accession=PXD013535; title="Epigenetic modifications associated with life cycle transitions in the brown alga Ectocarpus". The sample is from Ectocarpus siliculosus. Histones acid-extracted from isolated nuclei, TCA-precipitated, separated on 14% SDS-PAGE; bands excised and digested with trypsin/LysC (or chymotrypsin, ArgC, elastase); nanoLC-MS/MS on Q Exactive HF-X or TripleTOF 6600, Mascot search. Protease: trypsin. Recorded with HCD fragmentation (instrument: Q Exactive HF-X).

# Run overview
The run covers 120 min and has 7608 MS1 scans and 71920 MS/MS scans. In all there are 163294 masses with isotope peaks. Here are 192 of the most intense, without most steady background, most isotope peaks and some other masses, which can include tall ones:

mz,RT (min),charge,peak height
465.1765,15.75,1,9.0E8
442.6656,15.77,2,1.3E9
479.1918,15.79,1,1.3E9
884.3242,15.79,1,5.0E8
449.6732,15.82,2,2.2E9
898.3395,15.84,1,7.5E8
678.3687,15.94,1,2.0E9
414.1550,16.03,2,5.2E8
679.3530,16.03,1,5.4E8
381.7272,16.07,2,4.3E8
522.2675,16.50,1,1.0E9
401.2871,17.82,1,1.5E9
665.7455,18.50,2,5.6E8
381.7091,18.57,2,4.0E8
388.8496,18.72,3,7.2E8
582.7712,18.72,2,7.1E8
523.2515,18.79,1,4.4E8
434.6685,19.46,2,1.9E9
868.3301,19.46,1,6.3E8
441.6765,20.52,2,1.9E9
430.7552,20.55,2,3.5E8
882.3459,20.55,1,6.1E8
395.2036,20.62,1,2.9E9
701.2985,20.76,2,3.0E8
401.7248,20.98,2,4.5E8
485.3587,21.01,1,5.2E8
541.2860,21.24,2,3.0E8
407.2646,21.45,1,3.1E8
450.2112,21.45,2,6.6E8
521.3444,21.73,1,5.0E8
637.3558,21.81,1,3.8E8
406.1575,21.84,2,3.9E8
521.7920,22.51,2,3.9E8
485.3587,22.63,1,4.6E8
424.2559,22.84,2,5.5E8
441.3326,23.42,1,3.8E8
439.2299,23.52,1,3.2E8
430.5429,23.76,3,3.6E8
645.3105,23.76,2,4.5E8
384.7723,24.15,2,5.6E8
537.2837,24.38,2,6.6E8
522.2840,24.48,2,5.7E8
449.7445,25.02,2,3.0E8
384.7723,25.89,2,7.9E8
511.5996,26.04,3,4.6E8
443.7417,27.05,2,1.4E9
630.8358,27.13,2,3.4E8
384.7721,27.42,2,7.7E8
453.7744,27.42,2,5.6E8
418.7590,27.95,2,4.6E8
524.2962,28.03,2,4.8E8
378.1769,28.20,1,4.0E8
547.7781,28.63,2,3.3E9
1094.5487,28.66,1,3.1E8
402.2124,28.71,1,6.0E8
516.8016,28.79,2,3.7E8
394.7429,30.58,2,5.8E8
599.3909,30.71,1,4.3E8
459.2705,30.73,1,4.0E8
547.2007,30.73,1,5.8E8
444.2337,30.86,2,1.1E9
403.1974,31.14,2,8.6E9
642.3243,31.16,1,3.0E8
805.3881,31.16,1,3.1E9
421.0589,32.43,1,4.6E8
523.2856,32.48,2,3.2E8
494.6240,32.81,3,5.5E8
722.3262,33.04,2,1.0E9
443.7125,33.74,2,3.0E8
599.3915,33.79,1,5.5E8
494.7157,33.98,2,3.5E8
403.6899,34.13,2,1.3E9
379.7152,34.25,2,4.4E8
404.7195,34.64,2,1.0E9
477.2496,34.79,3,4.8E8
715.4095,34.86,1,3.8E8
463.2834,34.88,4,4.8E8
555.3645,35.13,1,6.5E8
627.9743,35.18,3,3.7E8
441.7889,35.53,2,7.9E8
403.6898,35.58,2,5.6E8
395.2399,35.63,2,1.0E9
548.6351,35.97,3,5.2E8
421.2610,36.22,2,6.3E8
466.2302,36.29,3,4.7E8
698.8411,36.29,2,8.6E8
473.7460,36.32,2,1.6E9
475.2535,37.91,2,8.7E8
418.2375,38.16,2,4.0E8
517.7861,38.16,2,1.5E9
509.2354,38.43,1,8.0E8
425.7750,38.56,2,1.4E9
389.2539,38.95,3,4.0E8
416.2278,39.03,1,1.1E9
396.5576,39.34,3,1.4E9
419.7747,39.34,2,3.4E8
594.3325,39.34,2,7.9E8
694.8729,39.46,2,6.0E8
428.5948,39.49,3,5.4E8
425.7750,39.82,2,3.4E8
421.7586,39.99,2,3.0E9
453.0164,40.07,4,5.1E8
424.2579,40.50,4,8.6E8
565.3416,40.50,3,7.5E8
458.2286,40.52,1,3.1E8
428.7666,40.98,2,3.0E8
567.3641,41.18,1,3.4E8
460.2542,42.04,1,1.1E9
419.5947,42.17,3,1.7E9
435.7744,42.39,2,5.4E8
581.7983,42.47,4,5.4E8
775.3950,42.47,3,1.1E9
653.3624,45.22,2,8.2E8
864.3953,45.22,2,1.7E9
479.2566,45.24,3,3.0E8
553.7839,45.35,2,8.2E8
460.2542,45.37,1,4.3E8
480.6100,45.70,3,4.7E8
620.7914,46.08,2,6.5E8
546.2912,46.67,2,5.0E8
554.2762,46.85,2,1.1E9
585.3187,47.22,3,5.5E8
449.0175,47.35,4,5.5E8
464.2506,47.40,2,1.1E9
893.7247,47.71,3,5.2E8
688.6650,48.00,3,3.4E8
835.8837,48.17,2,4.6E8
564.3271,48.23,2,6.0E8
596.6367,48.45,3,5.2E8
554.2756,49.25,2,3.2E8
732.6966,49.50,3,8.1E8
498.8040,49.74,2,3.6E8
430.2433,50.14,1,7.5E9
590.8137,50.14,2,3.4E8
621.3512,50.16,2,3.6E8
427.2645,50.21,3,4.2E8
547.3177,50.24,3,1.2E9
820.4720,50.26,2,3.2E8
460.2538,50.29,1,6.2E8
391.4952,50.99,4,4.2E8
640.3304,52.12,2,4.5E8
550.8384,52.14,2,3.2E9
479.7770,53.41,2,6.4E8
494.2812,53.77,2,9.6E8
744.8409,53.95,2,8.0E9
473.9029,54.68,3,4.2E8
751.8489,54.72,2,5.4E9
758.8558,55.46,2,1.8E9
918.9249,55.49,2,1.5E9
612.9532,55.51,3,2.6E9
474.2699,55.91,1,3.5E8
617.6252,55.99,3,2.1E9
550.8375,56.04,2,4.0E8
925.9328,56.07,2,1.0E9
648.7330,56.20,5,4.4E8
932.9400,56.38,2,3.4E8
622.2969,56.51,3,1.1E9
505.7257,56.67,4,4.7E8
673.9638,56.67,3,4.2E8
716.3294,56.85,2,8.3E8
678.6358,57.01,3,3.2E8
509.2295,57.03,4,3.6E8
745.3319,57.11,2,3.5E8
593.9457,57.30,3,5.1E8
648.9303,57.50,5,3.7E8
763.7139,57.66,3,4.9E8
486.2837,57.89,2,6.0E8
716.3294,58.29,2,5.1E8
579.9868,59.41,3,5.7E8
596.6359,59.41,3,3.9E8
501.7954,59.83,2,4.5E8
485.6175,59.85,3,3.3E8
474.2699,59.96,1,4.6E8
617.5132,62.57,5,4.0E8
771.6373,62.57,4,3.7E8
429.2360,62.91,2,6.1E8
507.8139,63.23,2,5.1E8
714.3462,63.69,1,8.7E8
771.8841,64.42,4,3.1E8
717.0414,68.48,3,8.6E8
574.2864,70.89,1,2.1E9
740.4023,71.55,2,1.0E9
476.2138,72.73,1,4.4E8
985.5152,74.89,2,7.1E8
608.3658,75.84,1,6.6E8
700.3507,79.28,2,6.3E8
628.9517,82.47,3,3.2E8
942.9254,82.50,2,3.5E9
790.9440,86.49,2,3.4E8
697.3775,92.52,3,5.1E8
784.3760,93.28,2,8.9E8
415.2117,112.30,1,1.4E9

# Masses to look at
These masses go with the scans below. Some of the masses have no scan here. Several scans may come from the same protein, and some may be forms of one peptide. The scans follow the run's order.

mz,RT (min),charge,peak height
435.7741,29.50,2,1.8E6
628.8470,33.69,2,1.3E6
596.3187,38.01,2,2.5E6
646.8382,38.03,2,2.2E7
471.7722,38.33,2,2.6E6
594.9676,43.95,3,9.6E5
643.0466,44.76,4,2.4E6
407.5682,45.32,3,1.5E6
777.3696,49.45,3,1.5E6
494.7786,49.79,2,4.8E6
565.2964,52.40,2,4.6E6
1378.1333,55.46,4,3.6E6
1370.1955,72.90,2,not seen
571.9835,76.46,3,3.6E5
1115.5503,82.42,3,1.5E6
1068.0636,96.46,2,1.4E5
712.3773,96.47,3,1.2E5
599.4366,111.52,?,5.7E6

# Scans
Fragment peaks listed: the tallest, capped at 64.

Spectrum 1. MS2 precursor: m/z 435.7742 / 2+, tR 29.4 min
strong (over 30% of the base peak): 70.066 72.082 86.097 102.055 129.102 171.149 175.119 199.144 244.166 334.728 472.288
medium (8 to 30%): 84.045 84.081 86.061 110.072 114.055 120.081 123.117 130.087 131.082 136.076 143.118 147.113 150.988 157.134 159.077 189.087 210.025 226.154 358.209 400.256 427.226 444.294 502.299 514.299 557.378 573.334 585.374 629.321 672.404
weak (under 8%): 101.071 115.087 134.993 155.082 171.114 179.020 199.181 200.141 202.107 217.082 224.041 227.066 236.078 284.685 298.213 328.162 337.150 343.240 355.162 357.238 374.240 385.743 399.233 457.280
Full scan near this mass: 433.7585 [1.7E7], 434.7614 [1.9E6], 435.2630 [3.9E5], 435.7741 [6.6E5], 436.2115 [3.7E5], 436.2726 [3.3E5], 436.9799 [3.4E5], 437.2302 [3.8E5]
Peak labels: 147.113 (y1 +K); 374.240 (y4 +GAV); 502.299 (y6 +GA); 573.334 (y7 +A); 672.404 (y8 +V); 199.144 (b2 +VV); 298.213 (b3 +V); 129.102 (y1-H2O); 130.087 (y1-NH3); 171.149 (a2); 72.082 (imm. V); 84.081 (imm. K-NH3)
First choice: VVVAGAGAVK, probability 0.99

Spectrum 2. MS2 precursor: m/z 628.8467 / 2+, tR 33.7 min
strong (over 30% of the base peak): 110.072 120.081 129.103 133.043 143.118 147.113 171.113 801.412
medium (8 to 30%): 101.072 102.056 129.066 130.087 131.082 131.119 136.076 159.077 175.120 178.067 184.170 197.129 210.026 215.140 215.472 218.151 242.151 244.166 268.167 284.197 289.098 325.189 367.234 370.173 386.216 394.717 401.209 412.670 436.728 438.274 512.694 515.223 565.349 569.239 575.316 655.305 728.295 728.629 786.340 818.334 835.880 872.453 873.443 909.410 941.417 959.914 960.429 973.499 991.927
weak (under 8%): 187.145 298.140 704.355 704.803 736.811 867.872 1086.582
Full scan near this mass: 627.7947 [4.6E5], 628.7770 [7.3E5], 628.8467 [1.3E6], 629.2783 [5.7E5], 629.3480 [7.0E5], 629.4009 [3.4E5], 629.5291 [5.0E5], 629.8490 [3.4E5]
Peak labels: 147.113 (y1 +K); 218.151 (y2 +A); 575.316 (y5 +TQQ); 704.355 (y6 +E); 801.412 (y7 +P); 401.209 (y7++); 872.453 (y8 +A); 436.728 (y8++); 973.499 (y9 +T); 1086.582 (y10 +L); 171.113 (b2 +AV); 284.197 (b3 +L); 129.103 (y1-H2O); 130.087 (y1-NH3); 367.234 (b4-H2O); 438.274 (b5-H2O); 143.118 (a2); 298.140 (int(APE)); 655.305 (int(PETQQA)); 101.072 (imm. Q); 102.056 (imm. E)
First choice: AVLTAPETQQAK, probability 0.99

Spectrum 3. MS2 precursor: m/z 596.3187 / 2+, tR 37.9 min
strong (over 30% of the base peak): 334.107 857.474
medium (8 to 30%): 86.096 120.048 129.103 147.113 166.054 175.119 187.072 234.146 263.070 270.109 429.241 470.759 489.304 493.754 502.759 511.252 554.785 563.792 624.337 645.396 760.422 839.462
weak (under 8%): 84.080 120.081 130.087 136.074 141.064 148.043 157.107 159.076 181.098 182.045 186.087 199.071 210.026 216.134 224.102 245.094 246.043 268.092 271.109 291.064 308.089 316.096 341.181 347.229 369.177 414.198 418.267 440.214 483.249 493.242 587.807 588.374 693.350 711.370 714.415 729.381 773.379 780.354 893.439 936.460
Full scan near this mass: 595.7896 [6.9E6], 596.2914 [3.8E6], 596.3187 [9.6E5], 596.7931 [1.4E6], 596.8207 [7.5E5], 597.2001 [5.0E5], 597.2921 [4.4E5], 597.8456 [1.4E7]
Peak labels: 175.119 (y1 +R); 936.460 (y8); 157.107 (y1-H2O); 587.807 (prec-NH3++); 136.074 (imm. Y)
First choice: RVPYAEMVAR, probability 0.60

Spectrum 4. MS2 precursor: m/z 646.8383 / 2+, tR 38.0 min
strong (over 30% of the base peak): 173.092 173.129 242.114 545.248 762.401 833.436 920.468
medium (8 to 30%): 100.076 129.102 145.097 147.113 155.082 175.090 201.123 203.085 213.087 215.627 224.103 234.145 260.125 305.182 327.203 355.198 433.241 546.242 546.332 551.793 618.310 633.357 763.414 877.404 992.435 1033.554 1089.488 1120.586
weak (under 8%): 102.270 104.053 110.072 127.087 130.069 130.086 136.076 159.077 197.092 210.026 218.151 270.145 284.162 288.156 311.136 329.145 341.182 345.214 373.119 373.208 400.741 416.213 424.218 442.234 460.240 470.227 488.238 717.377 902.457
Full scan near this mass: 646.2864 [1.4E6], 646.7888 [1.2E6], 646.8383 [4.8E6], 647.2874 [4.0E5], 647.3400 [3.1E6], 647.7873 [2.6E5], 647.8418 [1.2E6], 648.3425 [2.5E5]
Peak labels: 147.113 (y1 +K); 234.145 (y2 +S); 305.182 (y3 +A); 433.241 (y4 +Q); 633.357 (y6 +SL); 762.401 (y7 +E); 833.436 (y8 +A); 920.468 (y9 +S); 1033.554 (y10 +L); 1120.586 (y11 +S); 173.092 (b2 +AT); 260.125 (b3 +S); 373.208 (b4 +L); 460.240 (b5 +S); 129.102 (y1-H2O); 130.086 (y1-NH3); 288.156 (y3-NH3); 416.213 (y4-NH3); 902.457 (y9-H2O); 551.793 (y11-H2O++); 155.082 (b2-H2O); 242.114 (b3-H2O); 355.198 (b4-H2O); 442.234 (b5-H2O); 145.097 (a2); 345.214 (a4); 159.077 (int(SA)); 173.129 (int(SL-CO)); 201.123 (int(SL))
First choice: ATSLSAESLQASK, probability 0.99
Looks chimeric with: MAPDC[+57.0215]VGDEVAK (2+), giving 203.085 (b2); 218.151 (y2); 618.310 (y6); 717.377 (y7); 877.404 (y8); 992.435 (y9); 1089.488 (y10)

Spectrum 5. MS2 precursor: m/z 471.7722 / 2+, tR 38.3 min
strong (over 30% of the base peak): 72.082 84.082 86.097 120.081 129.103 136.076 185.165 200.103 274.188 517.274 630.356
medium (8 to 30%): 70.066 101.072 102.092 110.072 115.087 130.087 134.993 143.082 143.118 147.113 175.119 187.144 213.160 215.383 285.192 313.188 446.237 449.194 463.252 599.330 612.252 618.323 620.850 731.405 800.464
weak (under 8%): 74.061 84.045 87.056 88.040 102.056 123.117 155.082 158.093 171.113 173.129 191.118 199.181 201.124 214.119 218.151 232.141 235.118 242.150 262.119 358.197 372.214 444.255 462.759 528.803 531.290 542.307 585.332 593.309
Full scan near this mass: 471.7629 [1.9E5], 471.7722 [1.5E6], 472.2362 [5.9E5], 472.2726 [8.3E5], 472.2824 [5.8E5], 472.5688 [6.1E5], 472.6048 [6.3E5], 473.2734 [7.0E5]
Peak labels: 175.119 (y1 +R); 274.188 (y2 +V); 446.237 (y4 +GD); 517.274 (y5 +A); 630.356 (y6 +I); 800.464 (y8 +GI); 143.082 (b2 +AA); 200.103 (b3 +G); 313.188 (b4 +I); 158.093 (y1-NH3); 115.087 (a2); 285.192 (a4); 143.118 (int(GI-CO)); 171.113 (int(GI)); 242.150 (int(AGI)); 72.082 (imm. V); 86.097 (imm. L/I); 88.040 (imm. D)
First choice: AAGIIAGDVR, probability 0.99

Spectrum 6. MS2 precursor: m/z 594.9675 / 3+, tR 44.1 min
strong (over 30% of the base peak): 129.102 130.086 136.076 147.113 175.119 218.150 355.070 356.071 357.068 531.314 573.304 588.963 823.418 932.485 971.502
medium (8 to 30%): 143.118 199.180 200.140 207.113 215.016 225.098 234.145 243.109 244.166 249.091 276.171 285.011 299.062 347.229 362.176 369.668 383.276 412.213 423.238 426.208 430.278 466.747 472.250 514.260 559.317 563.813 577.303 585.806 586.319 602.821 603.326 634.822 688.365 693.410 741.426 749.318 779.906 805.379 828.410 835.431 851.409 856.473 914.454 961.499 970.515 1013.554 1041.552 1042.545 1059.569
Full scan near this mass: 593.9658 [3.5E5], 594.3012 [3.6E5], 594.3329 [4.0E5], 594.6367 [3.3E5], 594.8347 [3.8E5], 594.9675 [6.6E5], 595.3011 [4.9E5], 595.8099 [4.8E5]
Peak labels: 175.119 (y1 +R); 430.278 (y4 +IAA); 559.317 (y5 +E); 688.365 (y6 +E); 835.431 (y7 +F); 932.485 (y8 +P); 466.747 (y8++); 779.906 (y13++); 823.418 (y14++ +S); 225.098 (b2 +HS); 369.668 (b6++); 851.409 (b7 +I); 426.208 (b7++); 588.963 (prec-H2O+++)
First choice: HSQDRNIPFEEIAAR, probability 0.99

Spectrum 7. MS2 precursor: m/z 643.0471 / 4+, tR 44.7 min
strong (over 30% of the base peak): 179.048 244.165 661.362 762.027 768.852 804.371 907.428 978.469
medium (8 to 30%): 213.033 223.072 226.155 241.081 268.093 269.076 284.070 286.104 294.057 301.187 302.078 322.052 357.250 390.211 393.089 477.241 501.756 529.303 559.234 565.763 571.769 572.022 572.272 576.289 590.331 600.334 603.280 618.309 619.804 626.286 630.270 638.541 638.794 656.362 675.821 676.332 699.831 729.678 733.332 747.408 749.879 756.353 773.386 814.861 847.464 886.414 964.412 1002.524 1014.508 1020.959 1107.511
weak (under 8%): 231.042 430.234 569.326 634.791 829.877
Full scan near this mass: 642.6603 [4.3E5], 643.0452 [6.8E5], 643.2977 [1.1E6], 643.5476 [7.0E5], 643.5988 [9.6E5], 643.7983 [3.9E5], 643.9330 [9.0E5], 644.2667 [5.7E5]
Peak labels: -
First choice: unidentified

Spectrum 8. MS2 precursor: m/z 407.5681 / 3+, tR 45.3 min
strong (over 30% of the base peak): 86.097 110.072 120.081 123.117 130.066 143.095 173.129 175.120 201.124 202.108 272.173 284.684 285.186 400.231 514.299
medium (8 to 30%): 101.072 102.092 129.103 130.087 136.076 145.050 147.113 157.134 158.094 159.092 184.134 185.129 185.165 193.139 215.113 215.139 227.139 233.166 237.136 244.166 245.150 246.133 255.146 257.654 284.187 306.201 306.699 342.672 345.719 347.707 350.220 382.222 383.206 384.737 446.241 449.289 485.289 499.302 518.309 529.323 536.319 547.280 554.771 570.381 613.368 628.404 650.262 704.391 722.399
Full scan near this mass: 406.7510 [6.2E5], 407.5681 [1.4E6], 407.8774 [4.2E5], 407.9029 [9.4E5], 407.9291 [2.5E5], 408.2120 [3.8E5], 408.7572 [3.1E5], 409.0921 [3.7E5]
Peak labels: 175.120 (y1 +R); 272.173 (y2 +P); 400.231 (y3 +Q); 499.302 (y4 +V); 350.220 (b3 +LVH); 449.289 (b4 +V); 536.319 (b5 +S); 722.399 (b6 +W); 158.094 (y1-NH3); 255.146 (y2-NH3); 382.222 (y3-H2O); 383.206 (y3-NH3); 518.309 (b5-H2O); 704.391 (b6-H2O); 185.165 (a2); 86.097 (imm. L/I); 101.072 (imm. Q); 110.072 (imm. H); 159.092 (imm. W)
First choice: LVHVSWVQPR, probability 0.99

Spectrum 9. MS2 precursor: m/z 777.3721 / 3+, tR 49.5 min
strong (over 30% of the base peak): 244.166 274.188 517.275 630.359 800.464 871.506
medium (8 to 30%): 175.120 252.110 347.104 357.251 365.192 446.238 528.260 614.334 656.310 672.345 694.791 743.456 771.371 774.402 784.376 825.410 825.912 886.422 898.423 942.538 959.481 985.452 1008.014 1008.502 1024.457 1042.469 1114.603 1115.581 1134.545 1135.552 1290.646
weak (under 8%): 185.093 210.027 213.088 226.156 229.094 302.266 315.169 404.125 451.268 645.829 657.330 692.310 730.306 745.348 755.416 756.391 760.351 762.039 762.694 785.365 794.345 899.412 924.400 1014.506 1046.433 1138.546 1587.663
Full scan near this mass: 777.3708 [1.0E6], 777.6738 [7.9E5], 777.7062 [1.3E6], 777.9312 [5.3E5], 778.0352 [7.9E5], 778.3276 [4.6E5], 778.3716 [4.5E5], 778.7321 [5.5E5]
Relative to scan 5, this peptide measures about 1387.56 Da heavier. Recurring here: scan 5's y1, y2, y4, y5, y6 and y8. Moved by the same mass: scan 5's b3 to 1587.663 (b15 here).
Peak labels: 175.120 (y1 +R); 274.188 (y2 +V); 446.238 (y4 +GD); 517.275 (y5 +A); 630.359 (y6 +I); 800.464 (y8 +GI); 871.506 (y9 +A); 942.538 (y10 +A); 252.110 (b2 +NH); 365.192 (b3 +I); 528.260 (b4 +Y); 656.310 (b5 +Q); 784.376 (b6 +Q); 898.423 (b7 +N); 985.452 (b8 +S); 1042.469 (b9 +G); 694.791 (b12++ +C[+71.0371]GD); 730.306 (b13++ +A); 1587.663 (b15 +AG); 794.345 (b15++); 1024.457 (b9-H2O); 771.371 (prec-H2O+++); 347.104 (int(C[+71.0371]GD)); 404.125 (int(GC[+71.0371]GD))
First choice: NHIYQQNSGC[+71.0371]GDAAGIIAGDVR, probability 0.75

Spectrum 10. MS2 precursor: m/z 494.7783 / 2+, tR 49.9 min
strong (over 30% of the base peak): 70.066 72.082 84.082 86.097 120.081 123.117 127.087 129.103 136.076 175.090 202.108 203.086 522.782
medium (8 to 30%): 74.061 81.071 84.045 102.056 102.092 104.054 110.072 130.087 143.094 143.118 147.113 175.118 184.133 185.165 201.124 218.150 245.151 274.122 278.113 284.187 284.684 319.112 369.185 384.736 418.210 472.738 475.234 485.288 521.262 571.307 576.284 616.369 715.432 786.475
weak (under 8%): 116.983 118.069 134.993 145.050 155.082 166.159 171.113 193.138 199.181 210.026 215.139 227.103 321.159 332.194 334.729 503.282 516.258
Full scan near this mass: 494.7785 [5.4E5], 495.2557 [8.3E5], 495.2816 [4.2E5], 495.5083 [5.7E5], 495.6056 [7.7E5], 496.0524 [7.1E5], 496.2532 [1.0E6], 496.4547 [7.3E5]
Peak labels: 147.113 (y1 +K); 503.282 (y5); 616.369 (y6 +L); 715.432 (y7 +V); 786.475 (y8 +A); 203.086 (b2 +AM); 274.122 (b3 +A); 129.103 (y1-H2O); 130.087 (y1-NH3); 384.736 (y8-H2O++); 175.090 (a2); 72.082 (imm. V); 84.082 (imm. K-NH3); 86.097 (imm. L/I); 104.054 (imm. M)
First choice: AMAVLADAVK, probability 0.98

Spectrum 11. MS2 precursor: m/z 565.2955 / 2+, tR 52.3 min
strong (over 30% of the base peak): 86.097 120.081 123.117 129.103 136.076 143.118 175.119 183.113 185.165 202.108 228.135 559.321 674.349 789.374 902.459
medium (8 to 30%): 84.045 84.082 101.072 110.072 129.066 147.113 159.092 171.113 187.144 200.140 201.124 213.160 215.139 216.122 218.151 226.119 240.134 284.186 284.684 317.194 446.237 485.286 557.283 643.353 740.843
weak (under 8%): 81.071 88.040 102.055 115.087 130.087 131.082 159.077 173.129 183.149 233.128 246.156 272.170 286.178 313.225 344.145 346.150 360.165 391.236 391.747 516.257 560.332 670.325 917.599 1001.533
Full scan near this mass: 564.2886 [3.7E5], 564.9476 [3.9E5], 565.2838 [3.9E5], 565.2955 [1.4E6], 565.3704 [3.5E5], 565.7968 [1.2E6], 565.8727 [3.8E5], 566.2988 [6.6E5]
Peak labels: 175.119 (y1 +R); 246.156 (y2 +A); 317.194 (y3 +A); 446.237 (y4 +E); 559.321 (y5 +I); 674.349 (y6 +D); 789.374 (y7 +D); 902.459 (y8 +L); 1001.533 (y9 +V); 129.066 (b2 +GA); 228.135 (b3 +V); 101.072 (a2); 200.140 (a3); 143.118 (int(AV-CO)); 171.113 (int(AV)); 185.165 (int(VL-CO)); 213.160 (int(VL)); 344.145 (int(LDD)); 84.045 (imm. E-H2O); 86.097 (imm. L/I); 88.040 (imm. D); 102.055 (imm. E)
First choice: GAVLDDIEAAR, probability 0.99

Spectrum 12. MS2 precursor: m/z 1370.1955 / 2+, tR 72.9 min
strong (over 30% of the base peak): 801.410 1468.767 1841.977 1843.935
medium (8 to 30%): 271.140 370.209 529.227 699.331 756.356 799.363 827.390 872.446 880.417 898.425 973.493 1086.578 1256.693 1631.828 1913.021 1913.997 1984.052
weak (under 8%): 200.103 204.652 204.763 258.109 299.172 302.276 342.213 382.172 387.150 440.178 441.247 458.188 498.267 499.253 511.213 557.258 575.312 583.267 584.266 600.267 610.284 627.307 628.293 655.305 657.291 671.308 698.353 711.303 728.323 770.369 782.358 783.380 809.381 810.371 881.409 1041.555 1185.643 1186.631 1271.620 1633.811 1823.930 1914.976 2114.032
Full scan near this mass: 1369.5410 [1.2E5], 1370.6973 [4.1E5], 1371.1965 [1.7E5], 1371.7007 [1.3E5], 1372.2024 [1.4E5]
Against scan 2, this peptide measures about 1482.70 Da heavier. The peaks in common include scan 2's y5, y7, y8, y9 and y10.
Peak labels: 575.312 (y5); 801.410 (y7 +PE); 872.446 (y8 +A); 973.493 (y9 +T); 1086.578 (y10 +L); 1185.643 (y11 +V); 1256.693 (y12 +A); 1468.767 (y14 +PD); 1631.828 (y15 +Y); 1841.977 (y17 +PL); 1913.021 (y18 +A); 1984.052 (y19 +A); 200.103 (b3 +GAA); 271.140 (b4 +A); 370.209 (b5 +V); 498.267 (b6 +Q); 627.307 (b7 +E); 756.356 (b8 +E); 827.390 (b9 +A); 898.425 (b10 +A); 1271.620 (b13 +PLY); 1823.930 (y17-H2O); 610.284 (b7-NH3); 809.381 (b9-H2O); 810.371 (b9-NH3); 880.417 (b10-H2O); 881.409 (b10-NH3); 342.213 (a5); 258.109 (int(QE)); 299.172 (int(AVQ)); 387.150 (int(QEE)); 458.188 (int(QEEA)); 584.266 (int(PETQQ)); 655.305 (int(PETQQA))
First choice: GAAAVQEEAAPLYPDAVLTAPETQQAK, probability 0.99

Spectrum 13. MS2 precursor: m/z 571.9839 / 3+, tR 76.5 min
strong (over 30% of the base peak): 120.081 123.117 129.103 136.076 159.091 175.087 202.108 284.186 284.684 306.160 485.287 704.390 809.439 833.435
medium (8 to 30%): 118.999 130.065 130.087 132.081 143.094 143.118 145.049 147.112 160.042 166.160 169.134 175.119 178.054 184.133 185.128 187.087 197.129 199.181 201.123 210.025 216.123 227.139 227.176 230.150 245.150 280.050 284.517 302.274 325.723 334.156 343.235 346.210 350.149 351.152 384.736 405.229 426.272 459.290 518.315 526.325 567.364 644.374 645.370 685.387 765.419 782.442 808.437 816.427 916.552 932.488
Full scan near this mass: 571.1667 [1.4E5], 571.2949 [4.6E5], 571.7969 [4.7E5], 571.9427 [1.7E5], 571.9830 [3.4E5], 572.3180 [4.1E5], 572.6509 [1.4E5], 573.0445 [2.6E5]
Peak labels: 175.119 (y1 +R); 306.160 (y2 +M); 405.229 (y3 +V); 518.315 (y4 +L); 704.390 (y5 +W); 833.435 (y6 +E); 230.150 (b2 +TK); 343.235 (b3 +L); 782.442 (b7); 765.419 (b7-NH3); 159.091 (imm. W)
First choice: TKLPVDQVEWLVMR, probability 0.99
Looks chimeric with: FWYWLQAK (2+), giving 147.112 (y1); 334.156 (b2); 346.210 (y3); 459.290 (y4); 645.370 (y5); 808.437 (y6)

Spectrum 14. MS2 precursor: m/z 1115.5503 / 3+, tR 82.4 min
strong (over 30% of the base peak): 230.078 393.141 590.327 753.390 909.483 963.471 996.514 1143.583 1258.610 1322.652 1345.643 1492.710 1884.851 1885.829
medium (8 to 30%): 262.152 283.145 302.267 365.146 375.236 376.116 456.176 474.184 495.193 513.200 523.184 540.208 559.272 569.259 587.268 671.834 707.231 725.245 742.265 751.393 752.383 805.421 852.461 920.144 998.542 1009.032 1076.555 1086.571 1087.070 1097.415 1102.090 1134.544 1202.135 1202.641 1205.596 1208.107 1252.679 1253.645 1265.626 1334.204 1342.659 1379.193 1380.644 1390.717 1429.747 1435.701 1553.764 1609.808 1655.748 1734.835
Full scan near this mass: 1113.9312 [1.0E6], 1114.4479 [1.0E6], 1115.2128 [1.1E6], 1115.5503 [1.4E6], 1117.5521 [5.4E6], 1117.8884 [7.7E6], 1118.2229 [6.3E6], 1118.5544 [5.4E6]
Peak labels: 751.393 (y5); 963.471 (y7 +PD); 1076.555 (y8 +L); 1205.596 (y9 +E); 1342.659 (y10 +H); 671.834 (y10++); 1609.808 (y13 +GPI); 805.421 (y13++); 1086.571 (y19++); 1208.107 (y21++ +QD); 1265.626 (y22++ +D); 1322.652 (y23++ +N); 1379.193 (y24++ +I); 474.184 (b5); 587.268 (b6 +I); 1734.835 (b17); 1134.544 (b22++); 1435.701 (b27++); 1009.032 (y18-H2O++); 456.176 (b5-H2O); 569.259 (b6-H2O); 559.272 (a6); 393.141 (int(DYN)); 590.327 (int(PIHEL)); 1087.070 (y19++ isotope)
First choice: ASADEIINDQDHALAAVGPIHELPDYNWIR isolated at M+1, probability 0.90

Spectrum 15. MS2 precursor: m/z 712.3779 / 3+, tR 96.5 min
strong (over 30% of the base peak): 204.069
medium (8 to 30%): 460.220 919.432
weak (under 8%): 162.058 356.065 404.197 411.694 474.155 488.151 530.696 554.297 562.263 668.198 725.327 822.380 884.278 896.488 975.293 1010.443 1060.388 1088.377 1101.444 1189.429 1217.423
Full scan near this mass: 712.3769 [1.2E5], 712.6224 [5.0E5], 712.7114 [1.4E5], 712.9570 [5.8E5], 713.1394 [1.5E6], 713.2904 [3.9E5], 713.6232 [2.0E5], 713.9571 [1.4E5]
Peak labels: 554.297 (y4); 896.488 (y8)
First choice: WAQEIAELNLAAVATPFYK, probability 0.60

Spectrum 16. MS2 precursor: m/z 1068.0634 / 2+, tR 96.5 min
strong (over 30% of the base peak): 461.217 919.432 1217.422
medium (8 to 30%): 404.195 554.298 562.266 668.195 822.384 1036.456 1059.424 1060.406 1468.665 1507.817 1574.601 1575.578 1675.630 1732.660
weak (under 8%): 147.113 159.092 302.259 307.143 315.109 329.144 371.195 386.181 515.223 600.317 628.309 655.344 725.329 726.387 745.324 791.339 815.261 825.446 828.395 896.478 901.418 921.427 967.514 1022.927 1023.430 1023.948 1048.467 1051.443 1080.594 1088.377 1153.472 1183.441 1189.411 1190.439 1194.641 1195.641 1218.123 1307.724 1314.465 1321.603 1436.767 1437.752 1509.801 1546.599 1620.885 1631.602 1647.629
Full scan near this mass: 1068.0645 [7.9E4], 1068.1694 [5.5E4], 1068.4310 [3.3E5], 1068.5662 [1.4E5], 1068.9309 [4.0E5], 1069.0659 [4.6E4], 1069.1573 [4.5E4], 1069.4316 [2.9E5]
Peak labels: 147.113 (y1 +K); 554.298 (y4 +PFY); 655.344 (y5 +T); 726.387 (y6 +A); 825.446 (y7 +V); 896.478 (y8 +A); 967.514 (y9 +A); 1080.594 (y10 +L); 1194.641 (y11 +N); 1307.724 (y12 +L); 1436.767 (y13 +E); 1507.817 (y14 +A); 1620.885 (y15 +I); 386.181 (b3 +WAQ); 515.223 (b4 +E); 628.309 (b5 +I); 828.395 (b7 +AE); 600.317 (a5); 159.092 (imm. W); 1195.641 (y11 isotope)
First choice: WAQEIAELNLAAVATPFYK, probability 0.99

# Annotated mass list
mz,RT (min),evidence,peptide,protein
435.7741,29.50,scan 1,VVVAGAGAVK,MPP
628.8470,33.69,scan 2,AVLTAPETQQAK,MPP
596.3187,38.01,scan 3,RVPYAEMVAR (uncertain),"MPP, if the peptide is right"
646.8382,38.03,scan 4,ATSLSAESLQASK,MPP
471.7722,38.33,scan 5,AAGIIAGDVR,MPP
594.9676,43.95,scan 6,HSQDRNIPFEEIAAR,26S proteasome subunit like protein (D7FUW8)
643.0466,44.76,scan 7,unknown,-
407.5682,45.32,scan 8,LVHVSWVQPR,26S proteasome subunit like protein (D7FUW8)
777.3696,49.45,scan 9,NHIYQQNSGC[+71.0371]GDAAGIIAGDVR (uncertain),"MPP, if the peptide is right"
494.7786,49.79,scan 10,AMAVLADAVK,MPP
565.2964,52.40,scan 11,GAVLDDIEAAR,MPP
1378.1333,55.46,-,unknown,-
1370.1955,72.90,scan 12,GAAAVQEEAAPLYPDAVLTAPETQQAK,MPP
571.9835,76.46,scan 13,TKLPVDQVEWLVMR,26S proteasome subunit like protein (D7FUW8)
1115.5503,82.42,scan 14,ASADEIINDQDHALAAVGPIHELPDYNWIR isolated at M+1,MPP
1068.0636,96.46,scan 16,WAQEIAELNLAAVATPFYK,MPP
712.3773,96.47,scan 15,WAQEIAELNLAAVATPFYK (uncertain),"MPP, if the peptide is right"
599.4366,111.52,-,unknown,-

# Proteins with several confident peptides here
- Scans 1, 2, 4, 5, 10, 11, 12, 14 and 16: 9 peptides of Mitochondrial Processing Peptidase beta subunit (MPP, D8LCM5). These scans cover residues 35-61, 144-177, 230-239, 330-348, 411-420 and 445-474 of its 482 residues. Scans 3, 9 and 15 may belong here too.
- Scans 6, 8 and 13: 3 peptides of 26S proteasome subunit like protein (Esi_0280_0027, D7FUW8). These scans cover residues 288-316 and 333-342 of its 379 residues.